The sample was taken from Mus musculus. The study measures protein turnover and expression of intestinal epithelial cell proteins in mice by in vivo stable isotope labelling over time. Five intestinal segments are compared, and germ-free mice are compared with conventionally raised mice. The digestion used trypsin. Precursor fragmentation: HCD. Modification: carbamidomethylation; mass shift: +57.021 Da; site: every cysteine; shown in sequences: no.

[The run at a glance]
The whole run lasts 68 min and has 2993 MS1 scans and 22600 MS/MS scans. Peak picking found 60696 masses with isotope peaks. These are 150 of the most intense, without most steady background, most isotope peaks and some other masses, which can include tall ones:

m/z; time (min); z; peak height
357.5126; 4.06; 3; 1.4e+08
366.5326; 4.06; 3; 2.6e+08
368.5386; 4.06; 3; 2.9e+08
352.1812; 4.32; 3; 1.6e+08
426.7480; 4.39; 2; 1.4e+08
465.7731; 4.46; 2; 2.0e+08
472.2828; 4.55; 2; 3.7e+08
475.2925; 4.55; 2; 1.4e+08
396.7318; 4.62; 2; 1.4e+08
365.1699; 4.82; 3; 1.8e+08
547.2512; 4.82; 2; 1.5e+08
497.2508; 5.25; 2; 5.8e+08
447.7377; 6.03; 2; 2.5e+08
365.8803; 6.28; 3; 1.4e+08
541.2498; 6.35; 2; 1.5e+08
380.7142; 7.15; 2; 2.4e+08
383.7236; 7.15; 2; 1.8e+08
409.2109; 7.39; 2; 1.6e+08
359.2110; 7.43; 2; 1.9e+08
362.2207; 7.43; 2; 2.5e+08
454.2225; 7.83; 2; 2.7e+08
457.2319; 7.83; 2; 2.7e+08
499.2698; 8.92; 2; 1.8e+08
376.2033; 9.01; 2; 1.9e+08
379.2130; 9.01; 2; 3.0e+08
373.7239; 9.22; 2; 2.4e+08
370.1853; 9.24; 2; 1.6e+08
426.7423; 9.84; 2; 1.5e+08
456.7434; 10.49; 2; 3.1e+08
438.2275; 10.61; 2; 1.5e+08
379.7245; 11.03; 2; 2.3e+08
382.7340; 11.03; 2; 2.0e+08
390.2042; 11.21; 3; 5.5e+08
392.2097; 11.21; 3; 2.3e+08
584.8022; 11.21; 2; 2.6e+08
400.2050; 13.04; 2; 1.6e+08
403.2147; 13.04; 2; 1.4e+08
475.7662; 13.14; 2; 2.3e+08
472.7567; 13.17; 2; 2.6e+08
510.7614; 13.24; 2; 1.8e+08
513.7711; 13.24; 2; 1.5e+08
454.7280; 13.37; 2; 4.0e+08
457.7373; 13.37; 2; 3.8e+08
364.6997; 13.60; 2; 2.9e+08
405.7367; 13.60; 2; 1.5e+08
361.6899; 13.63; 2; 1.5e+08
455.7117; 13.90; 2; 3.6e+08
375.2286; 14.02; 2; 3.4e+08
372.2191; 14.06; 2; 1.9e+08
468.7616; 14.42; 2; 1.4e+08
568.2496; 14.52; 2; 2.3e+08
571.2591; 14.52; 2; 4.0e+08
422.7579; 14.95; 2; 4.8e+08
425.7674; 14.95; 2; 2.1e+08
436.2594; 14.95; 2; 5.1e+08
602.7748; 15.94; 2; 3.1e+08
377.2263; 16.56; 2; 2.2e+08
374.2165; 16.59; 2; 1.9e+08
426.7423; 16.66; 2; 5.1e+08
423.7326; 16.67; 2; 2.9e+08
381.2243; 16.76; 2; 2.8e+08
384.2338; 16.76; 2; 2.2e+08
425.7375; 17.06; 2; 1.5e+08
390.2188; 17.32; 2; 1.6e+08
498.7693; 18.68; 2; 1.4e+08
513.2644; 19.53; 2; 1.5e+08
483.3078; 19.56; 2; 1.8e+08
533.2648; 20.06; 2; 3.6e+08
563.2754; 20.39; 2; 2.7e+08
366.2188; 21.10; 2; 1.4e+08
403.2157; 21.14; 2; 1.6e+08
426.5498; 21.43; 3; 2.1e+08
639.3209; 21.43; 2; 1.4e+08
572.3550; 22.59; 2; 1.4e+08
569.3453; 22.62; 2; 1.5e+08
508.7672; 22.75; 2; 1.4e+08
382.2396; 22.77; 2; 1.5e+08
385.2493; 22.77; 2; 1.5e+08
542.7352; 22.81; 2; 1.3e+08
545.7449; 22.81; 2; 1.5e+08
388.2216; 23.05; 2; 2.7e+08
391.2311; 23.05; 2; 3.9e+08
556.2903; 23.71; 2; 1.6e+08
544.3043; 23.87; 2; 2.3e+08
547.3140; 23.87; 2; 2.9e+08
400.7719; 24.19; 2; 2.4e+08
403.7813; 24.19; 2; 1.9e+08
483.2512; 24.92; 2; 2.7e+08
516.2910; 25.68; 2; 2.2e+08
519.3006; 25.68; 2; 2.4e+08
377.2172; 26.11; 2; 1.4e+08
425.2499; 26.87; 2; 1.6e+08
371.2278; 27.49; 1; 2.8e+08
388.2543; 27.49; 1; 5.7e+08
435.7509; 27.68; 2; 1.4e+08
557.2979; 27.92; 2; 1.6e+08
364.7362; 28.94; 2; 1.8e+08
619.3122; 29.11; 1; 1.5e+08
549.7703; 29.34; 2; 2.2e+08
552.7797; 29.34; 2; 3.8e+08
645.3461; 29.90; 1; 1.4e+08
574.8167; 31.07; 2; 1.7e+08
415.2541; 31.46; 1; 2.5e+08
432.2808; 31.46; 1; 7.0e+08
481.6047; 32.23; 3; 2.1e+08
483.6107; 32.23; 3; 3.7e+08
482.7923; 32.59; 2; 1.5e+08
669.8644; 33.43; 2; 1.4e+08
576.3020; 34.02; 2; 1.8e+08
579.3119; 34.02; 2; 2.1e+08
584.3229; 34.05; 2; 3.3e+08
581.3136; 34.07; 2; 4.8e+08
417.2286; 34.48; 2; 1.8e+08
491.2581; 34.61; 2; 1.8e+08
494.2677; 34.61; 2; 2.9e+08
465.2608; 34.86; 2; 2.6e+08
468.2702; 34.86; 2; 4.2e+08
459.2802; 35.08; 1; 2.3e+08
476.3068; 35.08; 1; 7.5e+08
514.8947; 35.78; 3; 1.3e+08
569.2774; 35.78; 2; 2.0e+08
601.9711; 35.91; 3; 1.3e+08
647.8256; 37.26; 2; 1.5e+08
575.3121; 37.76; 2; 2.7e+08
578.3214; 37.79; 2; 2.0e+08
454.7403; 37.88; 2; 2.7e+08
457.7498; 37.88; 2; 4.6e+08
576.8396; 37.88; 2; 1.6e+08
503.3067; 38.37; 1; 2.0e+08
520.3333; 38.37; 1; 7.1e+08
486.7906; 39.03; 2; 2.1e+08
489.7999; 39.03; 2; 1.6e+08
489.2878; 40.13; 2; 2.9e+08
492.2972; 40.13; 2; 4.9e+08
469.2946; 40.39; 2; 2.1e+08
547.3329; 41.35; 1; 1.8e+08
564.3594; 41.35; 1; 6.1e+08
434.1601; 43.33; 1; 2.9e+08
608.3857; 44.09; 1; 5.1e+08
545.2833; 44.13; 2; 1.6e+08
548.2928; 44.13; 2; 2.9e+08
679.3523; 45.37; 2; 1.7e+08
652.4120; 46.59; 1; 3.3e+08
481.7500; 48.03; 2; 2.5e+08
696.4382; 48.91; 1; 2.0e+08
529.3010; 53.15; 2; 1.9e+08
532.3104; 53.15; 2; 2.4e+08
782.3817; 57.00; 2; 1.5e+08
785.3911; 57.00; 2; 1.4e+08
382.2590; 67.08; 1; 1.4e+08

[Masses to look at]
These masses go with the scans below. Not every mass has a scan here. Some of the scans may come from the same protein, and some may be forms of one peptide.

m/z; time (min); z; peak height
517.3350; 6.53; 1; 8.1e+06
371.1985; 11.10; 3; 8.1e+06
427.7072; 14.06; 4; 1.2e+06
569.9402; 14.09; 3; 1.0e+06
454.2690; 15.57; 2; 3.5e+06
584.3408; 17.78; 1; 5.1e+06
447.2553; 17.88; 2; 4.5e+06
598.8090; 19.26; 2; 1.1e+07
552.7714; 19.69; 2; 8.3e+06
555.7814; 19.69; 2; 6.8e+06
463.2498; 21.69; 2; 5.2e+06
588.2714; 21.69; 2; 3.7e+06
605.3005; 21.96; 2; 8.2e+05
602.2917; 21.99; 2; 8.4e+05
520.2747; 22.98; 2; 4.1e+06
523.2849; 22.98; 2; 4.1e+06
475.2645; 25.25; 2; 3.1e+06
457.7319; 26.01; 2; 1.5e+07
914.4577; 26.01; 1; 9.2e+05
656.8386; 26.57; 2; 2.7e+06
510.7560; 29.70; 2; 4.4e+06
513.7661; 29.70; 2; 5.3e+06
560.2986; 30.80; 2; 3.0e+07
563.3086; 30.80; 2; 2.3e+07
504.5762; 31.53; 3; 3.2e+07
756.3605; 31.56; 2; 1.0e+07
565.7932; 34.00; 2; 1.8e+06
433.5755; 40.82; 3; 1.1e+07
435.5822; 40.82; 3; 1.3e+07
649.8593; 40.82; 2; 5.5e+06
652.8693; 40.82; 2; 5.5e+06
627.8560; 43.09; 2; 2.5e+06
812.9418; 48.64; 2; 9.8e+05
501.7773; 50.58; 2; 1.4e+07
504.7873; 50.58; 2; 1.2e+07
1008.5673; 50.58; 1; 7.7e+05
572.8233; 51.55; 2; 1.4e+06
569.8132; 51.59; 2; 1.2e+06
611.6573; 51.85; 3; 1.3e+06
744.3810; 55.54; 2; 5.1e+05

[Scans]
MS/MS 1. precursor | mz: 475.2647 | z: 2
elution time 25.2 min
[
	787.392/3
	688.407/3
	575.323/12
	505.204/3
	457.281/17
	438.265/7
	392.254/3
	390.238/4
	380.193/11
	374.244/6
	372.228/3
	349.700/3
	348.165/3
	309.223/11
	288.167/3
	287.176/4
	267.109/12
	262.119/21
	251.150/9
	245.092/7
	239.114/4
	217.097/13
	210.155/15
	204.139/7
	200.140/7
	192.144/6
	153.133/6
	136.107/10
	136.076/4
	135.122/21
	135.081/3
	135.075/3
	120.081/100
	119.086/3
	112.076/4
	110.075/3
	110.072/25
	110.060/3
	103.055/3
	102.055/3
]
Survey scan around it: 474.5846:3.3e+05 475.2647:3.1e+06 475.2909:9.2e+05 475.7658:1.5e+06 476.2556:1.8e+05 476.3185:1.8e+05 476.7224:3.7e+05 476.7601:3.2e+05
Shortlist:
1. FNLHEVGK(+6), very strong
Assignments:
ion	m/z
imm E	102.06
imm H	110.07
imm F	120.08
y1-H2O	135.12
y1-NH3	136.11
y1	153.13
y2-H2O	192.14
y2	210.16
int. HE-CO	239.11
b2-NH3	245.09
int. LH	251.15
b2	262.12
int. HE	267.11
y5²⁺	288.17
y3	309.22
int. LHE	380.19
y4	438.27
y5	575.32
y6	688.41

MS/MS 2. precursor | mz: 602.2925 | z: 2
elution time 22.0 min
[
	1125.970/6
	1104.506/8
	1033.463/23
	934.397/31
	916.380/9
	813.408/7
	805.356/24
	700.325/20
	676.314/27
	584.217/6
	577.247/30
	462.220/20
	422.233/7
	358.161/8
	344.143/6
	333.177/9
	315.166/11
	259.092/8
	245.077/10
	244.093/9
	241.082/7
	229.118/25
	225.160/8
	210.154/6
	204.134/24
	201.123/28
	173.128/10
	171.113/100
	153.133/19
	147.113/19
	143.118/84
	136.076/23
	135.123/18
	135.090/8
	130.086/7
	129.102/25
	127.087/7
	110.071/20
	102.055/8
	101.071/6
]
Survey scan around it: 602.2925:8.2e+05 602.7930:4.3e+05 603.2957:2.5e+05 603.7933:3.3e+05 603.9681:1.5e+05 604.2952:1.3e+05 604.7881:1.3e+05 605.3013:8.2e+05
Shortlist:
1. VAVEEVDEEGK, very strong
Assignments:
ion	m/z
imm E	102.06
y1-H2O	129.10
y1-NH3	130.09
a2	143.12
y1	147.11
b2	171.11
int. VE-CO	201.12
y2	204.13
int. VE	229.12
int. EE-H2O	241.08
int. DE	245.08
int. EE	259.09
y3-H2O	315.17
y3	333.18
int. EVD	344.14
int. VEE	358.16
y4	462.22
y5	577.25
y6	676.31
y7	805.36
y8-H2O	916.38
y8	934.40
y9	1033.46
y10	1104.51

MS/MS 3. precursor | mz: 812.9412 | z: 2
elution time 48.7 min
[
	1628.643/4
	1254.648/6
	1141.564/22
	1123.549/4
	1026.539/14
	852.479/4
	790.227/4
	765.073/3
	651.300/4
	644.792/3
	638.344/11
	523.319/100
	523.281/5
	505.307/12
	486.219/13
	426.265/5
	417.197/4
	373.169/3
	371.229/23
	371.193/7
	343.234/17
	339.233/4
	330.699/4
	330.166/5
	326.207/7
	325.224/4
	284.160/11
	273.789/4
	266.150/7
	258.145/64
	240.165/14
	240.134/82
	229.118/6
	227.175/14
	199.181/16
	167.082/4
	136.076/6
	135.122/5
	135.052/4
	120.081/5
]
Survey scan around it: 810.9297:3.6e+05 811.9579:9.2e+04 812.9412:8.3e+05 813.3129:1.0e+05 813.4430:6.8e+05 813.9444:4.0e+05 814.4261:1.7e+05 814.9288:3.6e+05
Shortlist:
1. GSLLIDSSTIDPSVSK(+6), very strong
Assignments:
ion	m/z
y1-H2O	135.12
int. LL-CO	199.18
int. LL	227.18
int. ID	229.12
b3-H2O	240.13
y2	240.17
b3	258.15
int. PSV-H2O	266.15
int. PSV	284.16
int. TID	330.17
y3	339.23
a4	343.23
int. PSVS	371.19
b4	371.23
int. STID	417.20
y4	426.27
y5-H2O	505.31
y5	523.32
y6	638.34
y8	852.48
y10	1026.54
y11-H2O	1123.55
y11	1141.56
y12	1254.65

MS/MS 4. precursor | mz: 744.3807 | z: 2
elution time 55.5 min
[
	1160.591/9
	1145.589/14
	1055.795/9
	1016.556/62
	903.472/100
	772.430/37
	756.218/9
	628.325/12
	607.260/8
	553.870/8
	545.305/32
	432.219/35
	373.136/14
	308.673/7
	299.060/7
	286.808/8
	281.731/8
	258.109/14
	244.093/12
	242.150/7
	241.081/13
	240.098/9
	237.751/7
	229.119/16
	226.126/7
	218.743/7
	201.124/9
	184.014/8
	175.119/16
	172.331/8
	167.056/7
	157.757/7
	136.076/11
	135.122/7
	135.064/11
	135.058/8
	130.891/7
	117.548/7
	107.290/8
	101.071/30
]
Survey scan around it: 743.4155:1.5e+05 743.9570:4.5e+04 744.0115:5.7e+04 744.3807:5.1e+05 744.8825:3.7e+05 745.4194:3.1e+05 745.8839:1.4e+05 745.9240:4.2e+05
Shortlist:
1. VDQEIMNIIQER, very strong
Assignments:
ion	m/z
imm Q	101.07
y1	175.12
int. QE-H2O	240.10
int. IQ	242.15
int. DQ	244.09
int. QE	258.11
int. DQE	373.14
y3	432.22
y4	545.31
y10-H2O²⁺	628.33
y6	772.43
y7	903.47
y8	1016.56
y9	1145.59

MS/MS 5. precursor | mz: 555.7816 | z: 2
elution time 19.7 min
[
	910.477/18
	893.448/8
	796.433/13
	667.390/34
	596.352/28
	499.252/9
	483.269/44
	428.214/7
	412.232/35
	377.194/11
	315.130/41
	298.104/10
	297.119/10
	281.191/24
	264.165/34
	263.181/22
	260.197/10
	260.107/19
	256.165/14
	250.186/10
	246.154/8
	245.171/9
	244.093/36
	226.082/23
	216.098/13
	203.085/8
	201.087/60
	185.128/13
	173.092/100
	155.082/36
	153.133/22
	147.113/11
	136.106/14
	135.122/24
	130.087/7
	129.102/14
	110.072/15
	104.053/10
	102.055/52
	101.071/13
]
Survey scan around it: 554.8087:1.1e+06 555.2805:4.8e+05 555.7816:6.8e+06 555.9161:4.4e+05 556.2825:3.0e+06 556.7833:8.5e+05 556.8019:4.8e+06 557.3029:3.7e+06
Shortlist:
1. AENEALAMQK(+6), very strong
Assignments:
ion	m/z
imm Q	101.07
imm E	102.06
imm M	104.05
y1-H2O	135.12
y1-NH3	136.11
y1	153.13
a2	173.09
int. AL	185.13
b2	201.09
int. AM	203.09
int. EN-CO	216.10
int. EN-H2O	226.08
int. EN	244.09
int. ALA	256.17
int. MQ	260.11
y2-H2O	263.18
y2-NH3	264.17
y2	281.19
b3-H2O	297.12
b3-NH3	298.10
b3	315.13
y3	412.23
int. NEAL	428.21
y4	483.27
y5	596.35
y6	667.39
y7	796.43
y8-NH3	893.45
y8	910.48

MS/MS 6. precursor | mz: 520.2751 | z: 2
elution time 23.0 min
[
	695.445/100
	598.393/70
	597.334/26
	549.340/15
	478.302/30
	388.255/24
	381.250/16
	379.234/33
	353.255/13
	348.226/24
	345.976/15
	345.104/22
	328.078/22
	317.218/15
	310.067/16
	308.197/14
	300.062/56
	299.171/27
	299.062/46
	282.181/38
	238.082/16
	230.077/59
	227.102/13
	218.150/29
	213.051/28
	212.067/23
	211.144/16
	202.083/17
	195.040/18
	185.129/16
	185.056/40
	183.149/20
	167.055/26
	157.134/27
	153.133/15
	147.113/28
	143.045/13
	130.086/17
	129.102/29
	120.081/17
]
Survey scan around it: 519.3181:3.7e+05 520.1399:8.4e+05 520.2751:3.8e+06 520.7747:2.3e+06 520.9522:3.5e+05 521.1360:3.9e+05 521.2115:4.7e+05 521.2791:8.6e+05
Shortlist:
1. DNDPPIAVAK, very strong
Assignments:
ion	m/z
y1-H2O	129.10
y1-NH3	130.09
y1	147.11
int. IA-CO	157.13
int. PI-CO	183.15
int. IA	185.13
a2	202.08
int. PI	211.14
b2-H2O	212.07
b2-NH3	213.05
y2	218.15
b2	230.08
int. PIA	282.18
int. PPI	308.20
y3	317.22
b3-NH3	328.08
b3	345.10
y7²⁺	348.23
int. PPIA	379.23
int. PIAV	381.25
y4	388.26
int. PPIAV	478.30
int. PPIAVA	549.34
y6	598.39
y7	695.45

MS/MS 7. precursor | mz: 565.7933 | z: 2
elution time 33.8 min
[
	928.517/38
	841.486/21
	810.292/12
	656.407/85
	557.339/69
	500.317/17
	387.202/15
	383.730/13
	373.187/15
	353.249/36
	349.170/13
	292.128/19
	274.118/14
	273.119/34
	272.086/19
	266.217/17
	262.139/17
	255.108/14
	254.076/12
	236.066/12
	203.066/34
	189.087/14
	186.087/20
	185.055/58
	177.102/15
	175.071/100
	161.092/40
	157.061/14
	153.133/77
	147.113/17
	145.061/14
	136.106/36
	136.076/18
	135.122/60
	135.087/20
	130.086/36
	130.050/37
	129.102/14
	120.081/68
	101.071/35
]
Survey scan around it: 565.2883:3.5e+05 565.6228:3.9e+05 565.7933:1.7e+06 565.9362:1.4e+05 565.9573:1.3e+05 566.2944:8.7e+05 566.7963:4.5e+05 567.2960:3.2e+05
Shortlist:
1. DSSGQVGFSIK(+6), very strong
Assignments:
ion	m/z
imm Q	101.07
imm F	120.08
y1-H2O	135.12
y1-NH3	136.11
int. SG	145.06
y1	153.13
a2	175.07
b2-H2O	185.06
int. GQ	186.09
b2	203.07
int. SGQ-H2O	255.11
y2	266.22
b3-H2O	272.09
int. SGQ	273.12
int. GFS-H2O	274.12
int. GFS	292.13
y3	353.25
y7-H2O²⁺	383.73
y4	500.32
y5	557.34
y6	656.41
y8	841.49
y9	928.52

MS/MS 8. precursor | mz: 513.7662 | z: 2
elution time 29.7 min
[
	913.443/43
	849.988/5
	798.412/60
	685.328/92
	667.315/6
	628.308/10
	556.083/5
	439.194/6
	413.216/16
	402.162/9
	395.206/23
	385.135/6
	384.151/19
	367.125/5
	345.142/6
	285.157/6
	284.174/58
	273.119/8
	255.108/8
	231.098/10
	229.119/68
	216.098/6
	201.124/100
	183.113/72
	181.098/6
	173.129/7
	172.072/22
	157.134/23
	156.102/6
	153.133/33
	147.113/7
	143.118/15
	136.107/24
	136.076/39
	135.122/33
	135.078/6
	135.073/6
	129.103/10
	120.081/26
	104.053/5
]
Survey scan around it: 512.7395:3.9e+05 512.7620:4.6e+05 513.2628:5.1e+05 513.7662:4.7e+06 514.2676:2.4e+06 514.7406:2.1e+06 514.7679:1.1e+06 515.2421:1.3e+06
Shortlist:
1. LDIGNTEMK(+6), very strong
Assignments:
ion	m/z
imm M	104.05
y1-H2O	135.12
y1-NH3	136.11
y1	153.13
int. GN	172.07
a2	201.12
int. NT	216.10
b2	229.12
int. TE	231.10
int. GNT-H2O	255.11
int. GNT	273.12
y2	284.17
int. IGN	285.16
int. NTE	345.14
y3-H2O	395.21
int. GNTE	402.16
y3	413.22
y5	628.31
y6-H2O	667.32
y6	685.33
y7	798.41
y8	913.44

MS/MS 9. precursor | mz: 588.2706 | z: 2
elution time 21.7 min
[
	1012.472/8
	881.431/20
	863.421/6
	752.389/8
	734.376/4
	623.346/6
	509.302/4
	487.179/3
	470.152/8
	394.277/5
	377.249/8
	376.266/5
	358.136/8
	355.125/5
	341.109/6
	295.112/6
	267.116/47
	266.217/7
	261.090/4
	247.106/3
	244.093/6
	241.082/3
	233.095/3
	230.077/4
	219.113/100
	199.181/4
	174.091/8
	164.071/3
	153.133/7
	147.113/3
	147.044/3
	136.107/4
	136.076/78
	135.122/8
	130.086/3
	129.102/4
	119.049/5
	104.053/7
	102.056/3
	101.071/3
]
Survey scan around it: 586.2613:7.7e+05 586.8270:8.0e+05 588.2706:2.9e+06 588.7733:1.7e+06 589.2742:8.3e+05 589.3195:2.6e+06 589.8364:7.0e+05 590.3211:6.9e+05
Shortlist:
1. YMEENDQLK(+6), very strong
Assignments:
ion	m/z
imm Q	101.07
imm E	102.06
imm M	104.05
y1-H2O	135.12
imm Y	136.08
y1-NH3	136.11
y1	153.13
int. ND	230.08
int. ME-CO	233.10
int. EN	244.09
int. ME	261.09
y2	266.22
a2	267.12
b2	295.11
int. NDQ	358.14
y3-H2O	376.27
y3-NH3	377.25
y3	394.28
int. ENDQ	487.18
y4	509.30
y5	623.35
y6-H2O	734.38
y6	752.39
y7-H2O	863.42
y7	881.43
y8	1012.47

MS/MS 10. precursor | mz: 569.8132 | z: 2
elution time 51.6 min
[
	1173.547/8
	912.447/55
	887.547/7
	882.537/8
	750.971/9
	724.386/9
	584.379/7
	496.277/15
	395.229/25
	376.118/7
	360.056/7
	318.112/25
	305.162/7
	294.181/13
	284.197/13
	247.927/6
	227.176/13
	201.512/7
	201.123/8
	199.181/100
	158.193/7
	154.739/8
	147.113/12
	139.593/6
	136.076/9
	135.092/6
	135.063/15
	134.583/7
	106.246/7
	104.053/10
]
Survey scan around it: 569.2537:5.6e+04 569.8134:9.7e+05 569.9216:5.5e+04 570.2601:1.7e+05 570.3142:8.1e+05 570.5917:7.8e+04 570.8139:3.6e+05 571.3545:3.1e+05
Shortlist:
1. ILGMEVTTFK, very strong
Assignments:
ion	m/z
imm M	104.05
y1	147.11
a2	199.18
int. VT	201.12
b2	227.18
b3	284.20
y2	294.18
int. GME	318.11
y3	395.23
y4	496.28
y6	724.39
y8	912.45

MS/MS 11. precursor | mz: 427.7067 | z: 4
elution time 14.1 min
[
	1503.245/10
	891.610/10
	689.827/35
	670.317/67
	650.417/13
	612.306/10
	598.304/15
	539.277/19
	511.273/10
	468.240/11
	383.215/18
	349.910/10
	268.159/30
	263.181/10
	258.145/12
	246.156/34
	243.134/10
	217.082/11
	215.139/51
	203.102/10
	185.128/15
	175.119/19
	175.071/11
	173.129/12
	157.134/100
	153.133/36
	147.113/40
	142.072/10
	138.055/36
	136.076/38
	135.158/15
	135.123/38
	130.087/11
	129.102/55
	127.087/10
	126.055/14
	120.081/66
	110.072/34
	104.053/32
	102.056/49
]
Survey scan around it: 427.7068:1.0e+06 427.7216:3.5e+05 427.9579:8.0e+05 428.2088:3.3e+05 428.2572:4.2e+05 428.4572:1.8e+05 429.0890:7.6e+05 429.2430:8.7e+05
Shortlist:
1. LESSESRSSFSQHAR, very strong
Assignments:
ion	m/z
imm E	102.06
imm H	110.07
imm F	120.08
y1	175.12
a2	215.14
b2	243.13
y2	246.16
y3	383.22
y4	511.27
y5	598.30
y12²⁺	689.83

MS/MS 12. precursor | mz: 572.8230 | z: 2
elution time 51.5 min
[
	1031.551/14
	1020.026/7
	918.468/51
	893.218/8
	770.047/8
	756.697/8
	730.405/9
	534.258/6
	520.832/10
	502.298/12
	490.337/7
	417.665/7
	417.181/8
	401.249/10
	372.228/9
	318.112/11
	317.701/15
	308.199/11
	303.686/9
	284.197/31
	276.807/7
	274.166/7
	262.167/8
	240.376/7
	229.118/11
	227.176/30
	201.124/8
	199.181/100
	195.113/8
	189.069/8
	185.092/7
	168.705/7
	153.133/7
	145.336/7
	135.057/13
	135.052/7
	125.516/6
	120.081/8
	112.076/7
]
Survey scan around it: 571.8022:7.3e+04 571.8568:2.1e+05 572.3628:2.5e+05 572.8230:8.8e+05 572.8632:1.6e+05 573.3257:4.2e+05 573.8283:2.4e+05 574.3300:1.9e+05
Compared with scan 10, this peptide measures about 6.02 Da heavier. Recurring here: scan 10's b2 and b3. Shifted by that mass: that scan's y1 to 153.13, y3 to 401.25, y4 to 502.30, y6 to 730.41, y8 to 918.47.
Shortlist:
1. ILGMEVTTFK(+6), very strong
Assignments:
ion	m/z
imm F	120.08
y1	153.13
int. GM	189.07
a2	199.18
int. VT	201.12
b2	227.18
int. EV	229.12
b3	284.20
int. GME	318.11
y3	401.25
int. GMEV	417.18
y4	502.30
y6	730.41
y8	918.47
y9	1031.55

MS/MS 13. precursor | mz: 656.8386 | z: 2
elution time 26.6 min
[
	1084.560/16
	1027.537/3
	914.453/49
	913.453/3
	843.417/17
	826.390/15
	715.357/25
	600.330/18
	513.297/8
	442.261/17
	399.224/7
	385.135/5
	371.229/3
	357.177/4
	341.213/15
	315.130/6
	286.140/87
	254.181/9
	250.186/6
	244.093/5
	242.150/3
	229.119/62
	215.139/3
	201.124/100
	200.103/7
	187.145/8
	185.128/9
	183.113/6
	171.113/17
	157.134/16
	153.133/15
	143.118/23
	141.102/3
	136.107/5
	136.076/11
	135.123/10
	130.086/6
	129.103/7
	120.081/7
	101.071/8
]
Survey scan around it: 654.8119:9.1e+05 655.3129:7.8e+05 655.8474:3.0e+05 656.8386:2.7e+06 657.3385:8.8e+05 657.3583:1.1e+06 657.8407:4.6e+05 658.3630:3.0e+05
Shortlist:
1. DLGLAQDSATSTK(+6), very strong
Assignments:
ion	m/z
imm Q	101.07
y1-H2O	135.12
y1-NH3	136.11
int. LG-CO	143.12
y1	153.13
int. LA-CO	157.13
int. LG	171.11
int. LA	185.13
int. AQ	200.10
a2	201.12
b2	229.12
int. GLA	242.15
int. QD	244.09
y2	254.18
b3	286.14
int. AQD	315.13
y3	341.21
a4	371.23
b4	399.22
y4	442.26
y5	513.30
y6	600.33
y7	715.36
y8-NH3	826.39
y8	843.42
y9	914.45
y10	1027.54
y11	1084.56

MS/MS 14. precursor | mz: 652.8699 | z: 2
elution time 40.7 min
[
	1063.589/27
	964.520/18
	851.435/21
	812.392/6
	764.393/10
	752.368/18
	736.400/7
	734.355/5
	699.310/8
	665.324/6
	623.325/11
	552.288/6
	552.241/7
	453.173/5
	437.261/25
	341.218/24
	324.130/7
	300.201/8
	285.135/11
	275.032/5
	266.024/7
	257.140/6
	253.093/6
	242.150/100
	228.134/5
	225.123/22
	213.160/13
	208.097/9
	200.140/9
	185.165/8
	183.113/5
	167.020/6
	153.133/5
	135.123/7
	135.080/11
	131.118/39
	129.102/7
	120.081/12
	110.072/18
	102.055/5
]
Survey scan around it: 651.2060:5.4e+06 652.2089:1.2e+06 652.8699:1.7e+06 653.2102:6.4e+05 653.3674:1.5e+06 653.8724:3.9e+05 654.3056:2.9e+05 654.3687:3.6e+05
Shortlist:
1. IQVLVEADHFK(+6), very strong
Assignments:
ion	m/z
imm E	102.06
imm H	110.07
imm F	120.08
y1-H2O	135.12
y1	153.13
int. VL-CO	185.17
int. QV-CO	200.14
int. VL	213.16
b2-NH3	225.12
int. QV	228.13
b2	242.15
int. DH	253.09
int. HF-CO	257.14
int. HF	285.14
y2	300.20
int. ADH	324.13
b3	341.22
y3	437.26
int. EADH	453.17
y4	552.29
y5	623.33
y6-H2O	734.36
y6	752.37
y7	851.44
y8	964.52
y9	1063.59

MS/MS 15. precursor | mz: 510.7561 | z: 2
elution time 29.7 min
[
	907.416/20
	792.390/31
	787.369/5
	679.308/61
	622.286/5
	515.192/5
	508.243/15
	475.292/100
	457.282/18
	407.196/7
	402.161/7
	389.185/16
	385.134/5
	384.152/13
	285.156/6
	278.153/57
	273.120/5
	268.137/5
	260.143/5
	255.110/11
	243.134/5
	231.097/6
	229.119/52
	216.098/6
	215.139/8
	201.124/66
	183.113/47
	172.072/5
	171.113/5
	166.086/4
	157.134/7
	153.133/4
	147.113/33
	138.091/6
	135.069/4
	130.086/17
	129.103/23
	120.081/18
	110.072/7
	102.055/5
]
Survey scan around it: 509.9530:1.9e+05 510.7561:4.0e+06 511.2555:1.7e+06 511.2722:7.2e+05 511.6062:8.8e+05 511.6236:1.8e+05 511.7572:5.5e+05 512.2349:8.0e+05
Against scan 8, the neutral mass is about 6.02 Da lighter. The peaks in common include scan 8's b2. Moved by the same mass: scan 8's y1 to 147.11, y2 to 278.15, y3 to 407.20, y5 to 622.29, y6 to 679.31.
Shortlist:
1. LDIGNTEMK, very strong
Assignments:
ion	m/z
imm E	102.06
y1-H2O	129.10
y1-NH3	130.09
y1	147.11
int. IG	171.11
int. GN	172.07
a2	201.12
int. NT	216.10
b2	229.12
int. TE	231.10
int. GNT-H2O	255.11
y2-H2O	260.14
int. GNT	273.12
y2	278.15
int. IGN	285.16
y3-H2O	389.19
int. GNTE	402.16
y3	407.20
y4	508.24
y5	622.29
y6	679.31
y7	792.39
y8	907.42

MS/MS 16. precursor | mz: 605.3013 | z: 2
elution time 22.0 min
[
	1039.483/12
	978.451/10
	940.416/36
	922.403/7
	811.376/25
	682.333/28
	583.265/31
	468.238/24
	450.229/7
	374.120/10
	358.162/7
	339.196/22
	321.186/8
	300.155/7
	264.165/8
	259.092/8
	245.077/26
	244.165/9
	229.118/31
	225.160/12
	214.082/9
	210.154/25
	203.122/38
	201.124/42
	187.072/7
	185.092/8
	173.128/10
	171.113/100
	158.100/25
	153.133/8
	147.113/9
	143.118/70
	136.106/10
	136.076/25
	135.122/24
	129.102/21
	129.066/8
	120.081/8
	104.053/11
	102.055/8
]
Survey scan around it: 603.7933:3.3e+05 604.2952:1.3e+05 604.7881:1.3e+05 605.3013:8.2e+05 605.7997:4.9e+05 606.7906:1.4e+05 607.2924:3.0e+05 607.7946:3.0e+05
Compared with scan 2, the neutral mass is about 6.02 Da heavier. Recurring here: scan 2's b2. Shifted by that mass: that scan's y1 to 153.13, y2 to 210.15, y3 to 339.20, y4 to 468.24, y5 to 583.27.
Shortlist:
1. VAVEEVDEEGK(+6), very strong
Assignments:
ion	m/z
imm E	102.06
y1-H2O	135.12
y1-NH3	136.11
a2	143.12
y1	153.13
b2	171.11
int. EG	187.07
int. VE-CO	201.12
y2	210.15
int. VE	229.12
int. DE	245.08
int. EE	259.09
int. AVE	300.16
y3-H2O	321.19
y3	339.20
int. VEE	358.16
int. DEE	374.12
y4-H2O	450.23
y4	468.24
y5	583.27
y6	682.33
y7	811.38
y8-H2O	922.40
y8	940.42
y9	1039.48

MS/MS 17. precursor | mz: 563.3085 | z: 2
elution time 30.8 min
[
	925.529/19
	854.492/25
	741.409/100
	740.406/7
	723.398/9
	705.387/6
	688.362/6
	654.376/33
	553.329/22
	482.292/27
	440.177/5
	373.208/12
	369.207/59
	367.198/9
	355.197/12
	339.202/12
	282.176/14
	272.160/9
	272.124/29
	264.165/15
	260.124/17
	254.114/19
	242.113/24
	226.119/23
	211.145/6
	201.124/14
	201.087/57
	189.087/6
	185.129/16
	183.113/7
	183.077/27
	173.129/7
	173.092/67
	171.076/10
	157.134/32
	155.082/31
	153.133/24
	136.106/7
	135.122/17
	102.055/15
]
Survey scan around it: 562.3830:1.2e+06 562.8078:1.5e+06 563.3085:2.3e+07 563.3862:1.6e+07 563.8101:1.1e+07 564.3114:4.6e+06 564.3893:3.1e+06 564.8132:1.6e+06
Shortlist:
1. EAALSTALSEK(+6), very strong
Assignments:
ion	m/z
a1	102.06
y1-H2O	135.12
y1-NH3	136.11
y1	153.13
int. AL-CO	157.13
int. ST-H2O	171.08
a2	173.09
int. LS-CO	173.13
b2-H2O	183.08
int. LS-H2O	183.11
int. AL	185.13
int. ST	189.09
b2	201.09
int. LS	201.12
int. STA-H2O	242.11
b3-H2O	254.11
int. STA	260.12
y2-H2O	264.17
b3	272.12
int. ALS	272.16
y2	282.18
b4-H2O	367.20
y3	369.21
int. ALST	373.21
y4	482.29
y5	553.33
y6	654.38
y7-H2O	723.40
y7	741.41
y8	854.49
y9	925.53

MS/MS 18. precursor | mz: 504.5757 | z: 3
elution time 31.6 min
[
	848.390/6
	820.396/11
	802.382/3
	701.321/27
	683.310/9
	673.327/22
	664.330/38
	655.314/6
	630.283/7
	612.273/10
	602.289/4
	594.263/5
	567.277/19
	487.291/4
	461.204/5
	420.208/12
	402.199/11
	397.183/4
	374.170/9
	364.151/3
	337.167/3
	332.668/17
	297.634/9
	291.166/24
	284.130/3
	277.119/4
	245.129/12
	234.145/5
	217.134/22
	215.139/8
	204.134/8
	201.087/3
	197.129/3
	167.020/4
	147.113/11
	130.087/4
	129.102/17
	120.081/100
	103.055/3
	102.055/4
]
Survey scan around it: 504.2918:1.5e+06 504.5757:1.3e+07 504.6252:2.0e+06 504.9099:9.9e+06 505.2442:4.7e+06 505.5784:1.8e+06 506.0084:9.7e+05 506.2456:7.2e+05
Shortlist:
1. EERQSAFPFESGK, very strong
Assignments:
ion	m/z
a1	102.06
imm F	120.08
y1-H2O	129.10
y1-NH3	130.09
y1	147.11
y2	204.13
int. FP-CO	217.13
int. FP	245.13
int. FE	277.12
y3	291.17
y6²⁺	332.67
int. FES	364.15
int. PFE	374.17
b3-H2O	397.18
y4-H2O	402.20
y4	420.21
int. PFES	461.20
y5	567.28
a5	602.29
b5-H2O	612.27
b5	630.28
y6	664.33
a6	673.33
b12²⁺	683.31
b6	701.32
a7	820.40
b7	848.39

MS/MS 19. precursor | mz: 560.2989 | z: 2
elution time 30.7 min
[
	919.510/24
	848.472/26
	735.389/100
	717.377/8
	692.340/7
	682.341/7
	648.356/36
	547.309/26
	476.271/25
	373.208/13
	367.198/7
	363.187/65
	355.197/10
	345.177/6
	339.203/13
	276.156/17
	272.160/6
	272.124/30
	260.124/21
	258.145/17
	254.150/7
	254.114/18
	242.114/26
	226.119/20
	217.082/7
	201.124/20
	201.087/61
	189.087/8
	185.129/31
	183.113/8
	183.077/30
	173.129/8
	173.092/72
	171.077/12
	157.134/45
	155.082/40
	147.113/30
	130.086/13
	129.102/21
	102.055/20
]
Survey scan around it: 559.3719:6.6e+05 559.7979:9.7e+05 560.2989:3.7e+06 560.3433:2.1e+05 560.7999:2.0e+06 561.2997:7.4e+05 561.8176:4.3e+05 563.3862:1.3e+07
Against scan 17, this peptide measures about 6.02 Da lighter. Recurring here: that scan's b2 and b3. Shifted by that mass: that scan's y1 to 147.11, y2 to 276.16, y3 to 363.19, y4 to 476.27, y5 to 547.31.
Shortlist:
1. EAALSTALSEK, very strong
Assignments:
ion	m/z
a1	102.06
y1-H2O	129.10
y1-NH3	130.09
y1	147.11
int. AL-CO	157.13
int. ST-H2O	171.08
a2	173.09
int. LS-CO	173.13
b2-H2O	183.08
int. LS-H2O	183.11
int. AL	185.13
int. ST	189.09
b2	201.09
int. LS	201.12
int. SE	217.08
int. STA-H2O	242.11
b3-H2O	254.11
int. ALS-H2O	254.15
y2-H2O	258.15
int. STA	260.12
b3	272.12
int. ALS	272.16
y2	276.16
y3-H2O	345.18
y3	363.19
b4-H2O	367.20
int. ALST	373.21
y4	476.27
y5	547.31
y6	648.36
y7-H2O	717.38
y7	735.39
y8	848.47
y9	919.51

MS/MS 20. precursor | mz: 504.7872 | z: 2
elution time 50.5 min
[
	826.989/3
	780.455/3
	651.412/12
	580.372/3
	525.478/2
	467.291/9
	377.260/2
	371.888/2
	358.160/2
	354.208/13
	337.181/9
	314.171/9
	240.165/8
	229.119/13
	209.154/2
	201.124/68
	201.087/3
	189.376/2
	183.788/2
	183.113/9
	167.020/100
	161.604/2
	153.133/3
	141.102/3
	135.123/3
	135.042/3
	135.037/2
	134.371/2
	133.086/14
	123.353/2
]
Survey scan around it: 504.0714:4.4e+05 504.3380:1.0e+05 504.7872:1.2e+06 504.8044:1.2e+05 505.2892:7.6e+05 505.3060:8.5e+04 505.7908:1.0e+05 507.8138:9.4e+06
Shortlist:
1. DLEALLNSK(+6), very strong
Assignments:
ion	m/z
y1-H2O	135.12
y1	153.13
int. EA	201.09
a2	201.12
b2	229.12
y2	240.17
int. LEA	314.17
y3-NH3	337.18
y3	354.21
b3	358.16
y4	467.29
y5	580.37
y6	651.41
y7	780.46

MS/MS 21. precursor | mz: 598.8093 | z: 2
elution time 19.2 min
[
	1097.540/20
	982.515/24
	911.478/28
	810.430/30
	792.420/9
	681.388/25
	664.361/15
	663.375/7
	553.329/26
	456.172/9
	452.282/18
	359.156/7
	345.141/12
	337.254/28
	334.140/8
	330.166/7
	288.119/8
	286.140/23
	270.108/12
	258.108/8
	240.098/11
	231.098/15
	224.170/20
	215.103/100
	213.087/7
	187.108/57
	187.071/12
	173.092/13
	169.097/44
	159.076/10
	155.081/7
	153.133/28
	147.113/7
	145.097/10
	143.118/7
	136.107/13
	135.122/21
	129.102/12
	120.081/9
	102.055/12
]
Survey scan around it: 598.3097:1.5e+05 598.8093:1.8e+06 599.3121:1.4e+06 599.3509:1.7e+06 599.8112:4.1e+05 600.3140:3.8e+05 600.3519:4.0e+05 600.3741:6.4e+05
Shortlist:
1. VDATEQTDLAK(+6), very strong
Assignments:
ion	m/z
imm E	102.06
y1-H2O	135.12
y1-NH3	136.11
int. AT-CO	145.10
y1	153.13
int. AT-H2O	155.08
int. DA-CO	159.08
int. AT	173.09
int. DA	187.07
a2	187.11
int. TE-H2O	213.09
b2	215.10
y2	224.17
int. TE	231.10
int. EQ-H2O	240.10
int. EQ	258.11
int. DAT-H2O	270.11
b3	286.14
int. DAT	288.12
int. TDL	330.17
y3	337.25
int. QTD	345.14
int. TEQ	359.16
y4	452.28
y5	553.33
y6-H2O	663.38
y6-NH3	664.36
y6	681.39
y7-H2O	792.42
y7	810.43
y8	911.48
y9	982.52
y10	1097.54

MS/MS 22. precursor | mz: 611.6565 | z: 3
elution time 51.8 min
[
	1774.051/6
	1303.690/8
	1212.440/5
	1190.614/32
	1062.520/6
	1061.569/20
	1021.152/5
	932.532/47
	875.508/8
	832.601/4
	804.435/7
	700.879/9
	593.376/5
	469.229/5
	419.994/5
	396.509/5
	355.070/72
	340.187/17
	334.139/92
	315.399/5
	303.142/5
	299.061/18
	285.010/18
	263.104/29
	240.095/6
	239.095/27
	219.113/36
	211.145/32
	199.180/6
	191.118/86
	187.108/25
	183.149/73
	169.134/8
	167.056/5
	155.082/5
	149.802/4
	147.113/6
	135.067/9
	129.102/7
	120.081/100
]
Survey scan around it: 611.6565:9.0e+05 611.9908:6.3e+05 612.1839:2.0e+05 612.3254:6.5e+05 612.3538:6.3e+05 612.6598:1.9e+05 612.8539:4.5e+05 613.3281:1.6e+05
Shortlist:
1. AFDVPIEEGPVFRTGAK, very strong
Assignments:
ion	m/z
imm F	120.08
y1-H2O	129.10
y1	147.11
int. GP	155.08
int. PI-CO	183.15
a2	191.12
int. PI	211.15
b2	219.11
int. FD	263.10
b3	334.14
int. PIE	340.19
int. PIEE	469.23
y13²⁺	700.88
y8	875.51
y9	932.53
y10	1061.57
y11	1190.61
y12	1303.69

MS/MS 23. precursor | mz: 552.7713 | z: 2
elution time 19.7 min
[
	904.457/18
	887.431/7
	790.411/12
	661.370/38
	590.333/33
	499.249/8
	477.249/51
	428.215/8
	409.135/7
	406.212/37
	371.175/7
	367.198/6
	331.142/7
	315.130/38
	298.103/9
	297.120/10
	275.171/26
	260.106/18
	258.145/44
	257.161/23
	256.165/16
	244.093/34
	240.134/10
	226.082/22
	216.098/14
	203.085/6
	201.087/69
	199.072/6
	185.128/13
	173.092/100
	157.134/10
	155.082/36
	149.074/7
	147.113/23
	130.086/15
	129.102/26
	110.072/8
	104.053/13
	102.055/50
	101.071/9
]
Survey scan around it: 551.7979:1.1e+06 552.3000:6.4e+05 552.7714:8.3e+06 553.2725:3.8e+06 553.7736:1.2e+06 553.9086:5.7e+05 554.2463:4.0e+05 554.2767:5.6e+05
Compared with scan 5, this peptide measures about 6.02 Da lighter. Shared peaks include that scan's b2 and b3. Moved by the same mass: that scan's y1 to 147.11, y2 to 275.17, y3 to 406.21, y4 to 477.25, y5 to 590.33.
Shortlist:
1. AENEALAMQK, very strong
Assignments:
ion	m/z
imm Q	101.07
imm E	102.06
imm M	104.05
y1-H2O	129.10
y1-NH3	130.09
y1	147.11
int. AL-CO	157.13
a2	173.09
int. AL	185.13
b2	201.09
int. AM	203.09
int. EN-CO	216.10
int. EN-H2O	226.08
int. EN	244.09
int. ALA	256.17
y2-H2O	257.16
y2-NH3	258.15
int. MQ	260.11
y2	275.17
b3-H2O	297.12
b3-NH3	298.10
b3	315.13
int. AMQ	331.14
y3	406.21
int. NEAL	428.22
y4	477.25
y5	590.33
y6	661.37
y7	790.41
y8-NH3	887.43
y8	904.46

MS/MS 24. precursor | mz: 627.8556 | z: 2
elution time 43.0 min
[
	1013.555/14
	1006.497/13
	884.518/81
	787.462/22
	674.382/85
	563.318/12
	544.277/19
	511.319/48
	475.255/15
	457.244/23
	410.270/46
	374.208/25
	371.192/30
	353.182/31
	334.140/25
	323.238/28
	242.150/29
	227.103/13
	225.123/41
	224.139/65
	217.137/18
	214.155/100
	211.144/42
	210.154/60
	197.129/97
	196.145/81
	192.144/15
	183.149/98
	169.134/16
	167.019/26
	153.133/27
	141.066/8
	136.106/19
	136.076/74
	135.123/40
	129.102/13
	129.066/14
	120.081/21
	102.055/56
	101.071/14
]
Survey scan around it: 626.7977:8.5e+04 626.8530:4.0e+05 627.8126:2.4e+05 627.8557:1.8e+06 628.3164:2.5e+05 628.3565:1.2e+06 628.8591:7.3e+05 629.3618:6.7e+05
Shortlist:
1. QLEPIYTSLGK(+6), very strong
Assignments:
ion	m/z
a1	101.07
imm E	102.06
y1-H2O	135.12
imm Y	136.08
y1-NH3	136.11
y1	153.13
int. PI-CO	183.15
y2-H2O	192.14
y2	210.15
int. PI	211.14
a2	214.16
b2-H2O	224.14
b2-NH3	225.12
int. EP	227.10
b2	242.15
y3	323.24
b3-H2O	353.18
b3	371.19
int. PIY	374.21
y4	410.27
int. PIYT	475.26
y5	511.32
b5-H2O	563.32
y6	674.38
y7	787.46
y8	884.52
y9	1013.56

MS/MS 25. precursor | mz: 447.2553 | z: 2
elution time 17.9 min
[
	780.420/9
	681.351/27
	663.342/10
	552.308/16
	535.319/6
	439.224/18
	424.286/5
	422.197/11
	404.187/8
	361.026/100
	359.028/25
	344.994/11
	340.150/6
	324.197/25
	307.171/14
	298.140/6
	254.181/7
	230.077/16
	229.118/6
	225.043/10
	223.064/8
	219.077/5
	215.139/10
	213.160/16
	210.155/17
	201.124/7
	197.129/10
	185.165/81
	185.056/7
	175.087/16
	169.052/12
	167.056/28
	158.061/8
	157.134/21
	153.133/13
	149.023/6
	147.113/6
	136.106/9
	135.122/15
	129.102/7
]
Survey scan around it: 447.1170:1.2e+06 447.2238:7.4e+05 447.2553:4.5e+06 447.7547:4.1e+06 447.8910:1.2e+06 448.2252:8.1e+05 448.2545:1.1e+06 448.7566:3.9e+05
Shortlist:
1. LVEIDNGK(+6), very strong
Assignments:
ion	m/z
y1-H2O	135.12
y1-NH3	136.11
y1	153.13
a2	185.17
int. VE-CO	201.12
y2	210.16
b2	213.16
int. VE	229.12
int. DN	230.08
y3-NH3	307.17
y3	324.20
y4-NH3	422.20
y4	439.22
y5	552.31
y6-H2O	663.34
y6	681.35
y7	780.42

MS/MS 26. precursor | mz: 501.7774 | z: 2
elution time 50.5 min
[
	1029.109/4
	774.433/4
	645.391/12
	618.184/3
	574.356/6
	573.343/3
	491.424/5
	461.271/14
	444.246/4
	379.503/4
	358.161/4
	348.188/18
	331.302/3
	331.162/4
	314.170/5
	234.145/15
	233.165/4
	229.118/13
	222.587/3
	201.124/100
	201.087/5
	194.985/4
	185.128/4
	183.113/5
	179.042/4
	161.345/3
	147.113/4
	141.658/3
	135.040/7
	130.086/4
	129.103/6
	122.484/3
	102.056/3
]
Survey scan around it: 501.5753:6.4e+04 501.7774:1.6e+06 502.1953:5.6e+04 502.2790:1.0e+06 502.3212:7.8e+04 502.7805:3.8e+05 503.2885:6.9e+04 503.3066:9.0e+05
Against scan 20, this peptide measures about 6.02 Da lighter. The peaks in common include scan 20's b2 and b3. Shifted by that mass: scan 20's y1 to 147.11, y2 to 234.15, y3 to 348.19, y4 to 461.27, y5 to 574.36.
Shortlist:
1. DLEALLNSK, very strong
Assignments:
ion	m/z
imm E	102.06
y1-H2O	129.10
y1-NH3	130.09
y1	147.11
int. AL	185.13
int. EA	201.09
a2	201.12
b2	229.12
y2	234.15
int. LEA	314.17
y3-NH3	331.16
y3	348.19
b3	358.16
y4-NH3	444.25
y4	461.27
y5	574.36
y6	645.39
y7	774.43

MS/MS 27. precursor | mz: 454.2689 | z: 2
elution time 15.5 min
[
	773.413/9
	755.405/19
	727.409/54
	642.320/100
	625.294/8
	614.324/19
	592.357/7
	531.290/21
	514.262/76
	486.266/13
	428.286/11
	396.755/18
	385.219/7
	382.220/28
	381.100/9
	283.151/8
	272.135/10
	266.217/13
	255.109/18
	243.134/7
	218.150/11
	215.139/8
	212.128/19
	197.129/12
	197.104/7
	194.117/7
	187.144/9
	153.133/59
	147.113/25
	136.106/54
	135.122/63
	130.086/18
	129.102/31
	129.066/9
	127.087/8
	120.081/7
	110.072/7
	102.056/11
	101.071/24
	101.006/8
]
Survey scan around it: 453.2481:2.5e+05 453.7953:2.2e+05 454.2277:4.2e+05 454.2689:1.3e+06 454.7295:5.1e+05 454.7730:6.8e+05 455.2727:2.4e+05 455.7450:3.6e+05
Shortlist:
1. K(+6)YSQELK(+6), very strong
Assignments:
ion	m/z
imm Q	101.07
imm E	102.06
y1-H2O	135.12
y1-NH3	136.11
y1	153.13
y2	266.22
b3	385.22
a5	614.32
b5-NH3	625.29
b5	642.32
a6	727.41
b6	755.41
y6	773.41

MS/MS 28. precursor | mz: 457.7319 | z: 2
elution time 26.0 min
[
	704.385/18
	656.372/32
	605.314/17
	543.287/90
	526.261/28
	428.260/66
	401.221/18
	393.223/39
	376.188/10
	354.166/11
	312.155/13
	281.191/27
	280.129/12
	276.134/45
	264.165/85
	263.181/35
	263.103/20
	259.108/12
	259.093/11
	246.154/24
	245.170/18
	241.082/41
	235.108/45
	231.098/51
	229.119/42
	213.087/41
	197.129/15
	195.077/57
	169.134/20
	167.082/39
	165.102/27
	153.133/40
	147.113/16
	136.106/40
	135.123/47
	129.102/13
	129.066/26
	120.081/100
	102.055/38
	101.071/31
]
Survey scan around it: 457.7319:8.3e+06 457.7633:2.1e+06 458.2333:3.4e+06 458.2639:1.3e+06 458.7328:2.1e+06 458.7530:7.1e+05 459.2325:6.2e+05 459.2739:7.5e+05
Shortlist:
1. EELDFQK(+6), very strong
Assignments:
ion	m/z
imm Q	101.07
a1	102.06
imm F	120.08
y1-H2O	135.12
y1-NH3	136.11
y1	153.13
int. LD	229.12
a2	231.10
int. DF-CO	235.11
b2-H2O	241.08
b2	259.09
int. DF	263.10
y2-H2O	263.18
y2-NH3	264.17
int. FQ	276.13
y2	281.19
b3-H2O	354.17
int. LDF	376.19
y3	428.26
y4-NH3	526.26
y4	543.29
y5	656.37

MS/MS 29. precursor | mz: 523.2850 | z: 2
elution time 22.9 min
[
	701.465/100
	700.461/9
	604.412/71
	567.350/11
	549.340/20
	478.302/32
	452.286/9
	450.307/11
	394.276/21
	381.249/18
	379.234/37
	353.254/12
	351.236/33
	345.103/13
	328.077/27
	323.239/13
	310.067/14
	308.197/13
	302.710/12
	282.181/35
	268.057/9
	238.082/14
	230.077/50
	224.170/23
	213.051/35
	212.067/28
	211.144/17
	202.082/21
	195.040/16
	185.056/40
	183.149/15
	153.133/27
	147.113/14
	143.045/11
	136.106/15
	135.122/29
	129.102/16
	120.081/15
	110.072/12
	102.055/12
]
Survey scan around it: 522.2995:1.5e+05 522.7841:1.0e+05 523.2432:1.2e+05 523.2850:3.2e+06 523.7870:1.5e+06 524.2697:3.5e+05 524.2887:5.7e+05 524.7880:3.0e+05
Relative to scan 6, the neutral mass is about 6.02 Da heavier. Shared peaks include that scan's b2 and b3. Shifted by that mass: that scan's y1 to 153.13, y2 to 224.17, y3 to 323.24, y4 to 394.28, y6 to 604.41.
Shortlist:
1. DNDPPIAVAK(+6), very strong
Assignments:
ion	m/z
y1-H2O	135.12
y1-NH3	136.11
y1	153.13
int. PI-CO	183.15
a2	202.08
int. PI	211.14
b2-H2O	212.07
b2-NH3	213.05
y2	224.17
b2	230.08
int. PIA	282.18
y6²⁺	302.71
int. PPI	308.20
y3	323.24
b3-NH3	328.08
b3	345.10
y7²⁺	351.24
int. PPIA	379.23
int. PIAV	381.25
y4	394.28
int. PIAVA	452.29
int. PPIAV	478.30
int. PPIAVA	549.34
y6	604.41
y7	701.47

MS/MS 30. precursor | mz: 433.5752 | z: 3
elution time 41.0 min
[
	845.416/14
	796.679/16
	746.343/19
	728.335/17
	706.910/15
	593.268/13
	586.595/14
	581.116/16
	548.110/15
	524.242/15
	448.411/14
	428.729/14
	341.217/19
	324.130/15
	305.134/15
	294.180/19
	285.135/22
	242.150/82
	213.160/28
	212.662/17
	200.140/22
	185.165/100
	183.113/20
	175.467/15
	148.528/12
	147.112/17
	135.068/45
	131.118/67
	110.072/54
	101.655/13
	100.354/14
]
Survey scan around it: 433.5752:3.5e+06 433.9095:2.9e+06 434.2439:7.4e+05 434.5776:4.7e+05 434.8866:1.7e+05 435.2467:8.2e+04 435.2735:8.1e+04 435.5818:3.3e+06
Against scan 14, this peptide measures about 6.02 Da lighter. The peaks in common include scan 14's b2 and b3. Moved by the same mass: scan 14's y1 to 147.11, y2 to 294.18, y6 to 746.34, y7 to 845.42.
Shortlist:
1. IQVLVEADHFK, very strong
Assignments:
ion	m/z
imm H	110.07
y1	147.11
b2	242.15
y2	294.18
int. ADH	324.13
b3	341.22
y6-H2O	728.34
y6	746.34
y7	845.42

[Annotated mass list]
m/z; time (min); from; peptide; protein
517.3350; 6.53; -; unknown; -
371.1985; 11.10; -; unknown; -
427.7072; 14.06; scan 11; LESSESRSSFSQHAR; Lmna
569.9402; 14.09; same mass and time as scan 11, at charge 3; LESSESRSSFSQHAR; Lmna
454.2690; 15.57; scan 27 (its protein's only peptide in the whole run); K(+6)YSQELK(+6); Ribonuclease 3 (B2X2E1) (rests on one peptide)
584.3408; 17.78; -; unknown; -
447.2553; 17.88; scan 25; LVEIDNGK(+6); Lmna
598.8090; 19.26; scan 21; VDATEQTDLAK(+6); Pdia4
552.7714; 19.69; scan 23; AENEALAMQK; Bcap31
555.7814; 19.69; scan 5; AENEALAMQK(+6); Bcap31
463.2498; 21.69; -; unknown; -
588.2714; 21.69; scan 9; YMEENDQLK(+6); Bcap31
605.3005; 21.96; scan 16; VAVEEVDEEGK(+6); Lmna
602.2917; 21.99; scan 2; VAVEEVDEEGK; Lmna
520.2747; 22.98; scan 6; DNDPPIAVAK; Pdia4
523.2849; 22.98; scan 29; DNDPPIAVAK(+6); Pdia4
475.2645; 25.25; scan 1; FNLHEVGK(+6); Glod5
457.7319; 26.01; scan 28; EELDFQK(+6); Lmna
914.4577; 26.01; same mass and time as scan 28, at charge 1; EELDFQK(+6); Lmna
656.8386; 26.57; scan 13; DLGLAQDSATSTK(+6); Hibadh
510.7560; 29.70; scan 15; LDIGNTEMK; Bcap31
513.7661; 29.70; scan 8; LDIGNTEMK(+6); Bcap31
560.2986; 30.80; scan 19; EAALSTALSEK; Lmna
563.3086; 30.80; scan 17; EAALSTALSEK(+6); Lmna
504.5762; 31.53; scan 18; EERQSAFPFESGK; Lgals3
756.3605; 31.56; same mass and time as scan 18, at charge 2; EERQSAFPFESGK; Lgals3
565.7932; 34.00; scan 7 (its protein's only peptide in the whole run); DSSGQVGFSIK(+6); Sdcbp2 (rests on one peptide)
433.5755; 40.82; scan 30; IQVLVEADHFK; Lgals3
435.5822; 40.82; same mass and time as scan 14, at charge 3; IQVLVEADHFK(+6); Lgals3
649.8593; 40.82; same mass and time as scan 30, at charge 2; IQVLVEADHFK; Lgals3
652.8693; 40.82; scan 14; IQVLVEADHFK(+6); Lgals3
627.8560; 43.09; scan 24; QLEPIYTSLGK(+6); Pdia4
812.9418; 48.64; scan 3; GSLLIDSSTIDPSVSK(+6); Hibadh
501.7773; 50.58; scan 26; DLEALLNSK; Lmna
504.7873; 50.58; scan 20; DLEALLNSK(+6); Lmna
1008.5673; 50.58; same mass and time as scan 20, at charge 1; DLEALLNSK(+6); Lmna
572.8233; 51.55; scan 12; ILGMEVTTFK(+6); Glod5
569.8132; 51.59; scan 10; ILGMEVTTFK; Glod5
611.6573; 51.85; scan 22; AFDVPIEEGPVFRTGAK; Glod5
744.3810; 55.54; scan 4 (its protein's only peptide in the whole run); VDQEIMNIIQER; Ndufb10 (rests on one peptide)

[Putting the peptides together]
- Scans 1, 10, 12 and 22: 3 peptides of Glyoxalase domain-containing protein 5 (Glod5, Q9D8I3). These scans cover residues 46-55, 68-75 and 108-124 of its 148 residues.
- Scans 2, 11, 16, 17, 19, 20, 25, 26 and 28: 6 peptides of Prelamin-A/C (Lmna, P48678). These scans cover residues 136-155, 202-208, 226-233, 421-435 and 440-450 of its 665 residues.
- Scans 3 and 13: 2 peptides of 3-hydroxyisobutyrate dehydrogenase, mitochondrial (Hibadh, Q99L13). These scans cover residues 125-140 and 284-296 of its 335 residues.
- Scans 5, 8, 9, 15 and 23: 3 peptides of B-cell receptor-associated protein 31 (Bcap31, Q61335). These scans cover residues 150-158, 168-176 and 204-213 of its 245 residues.
- Scans 6, 21, 24 and 29: 3 peptides of Protein disulfide-isomerase A4 (Pdia4, P08003). These scans cover residues 103-112, 228-238 and 553-563 of its 638 residues.
- Scans 14, 18 and 30: 2 peptides of Galectin-3 (Lgals3, P16110). These scans cover residues 198-210 and 214-224 of its 264 residues.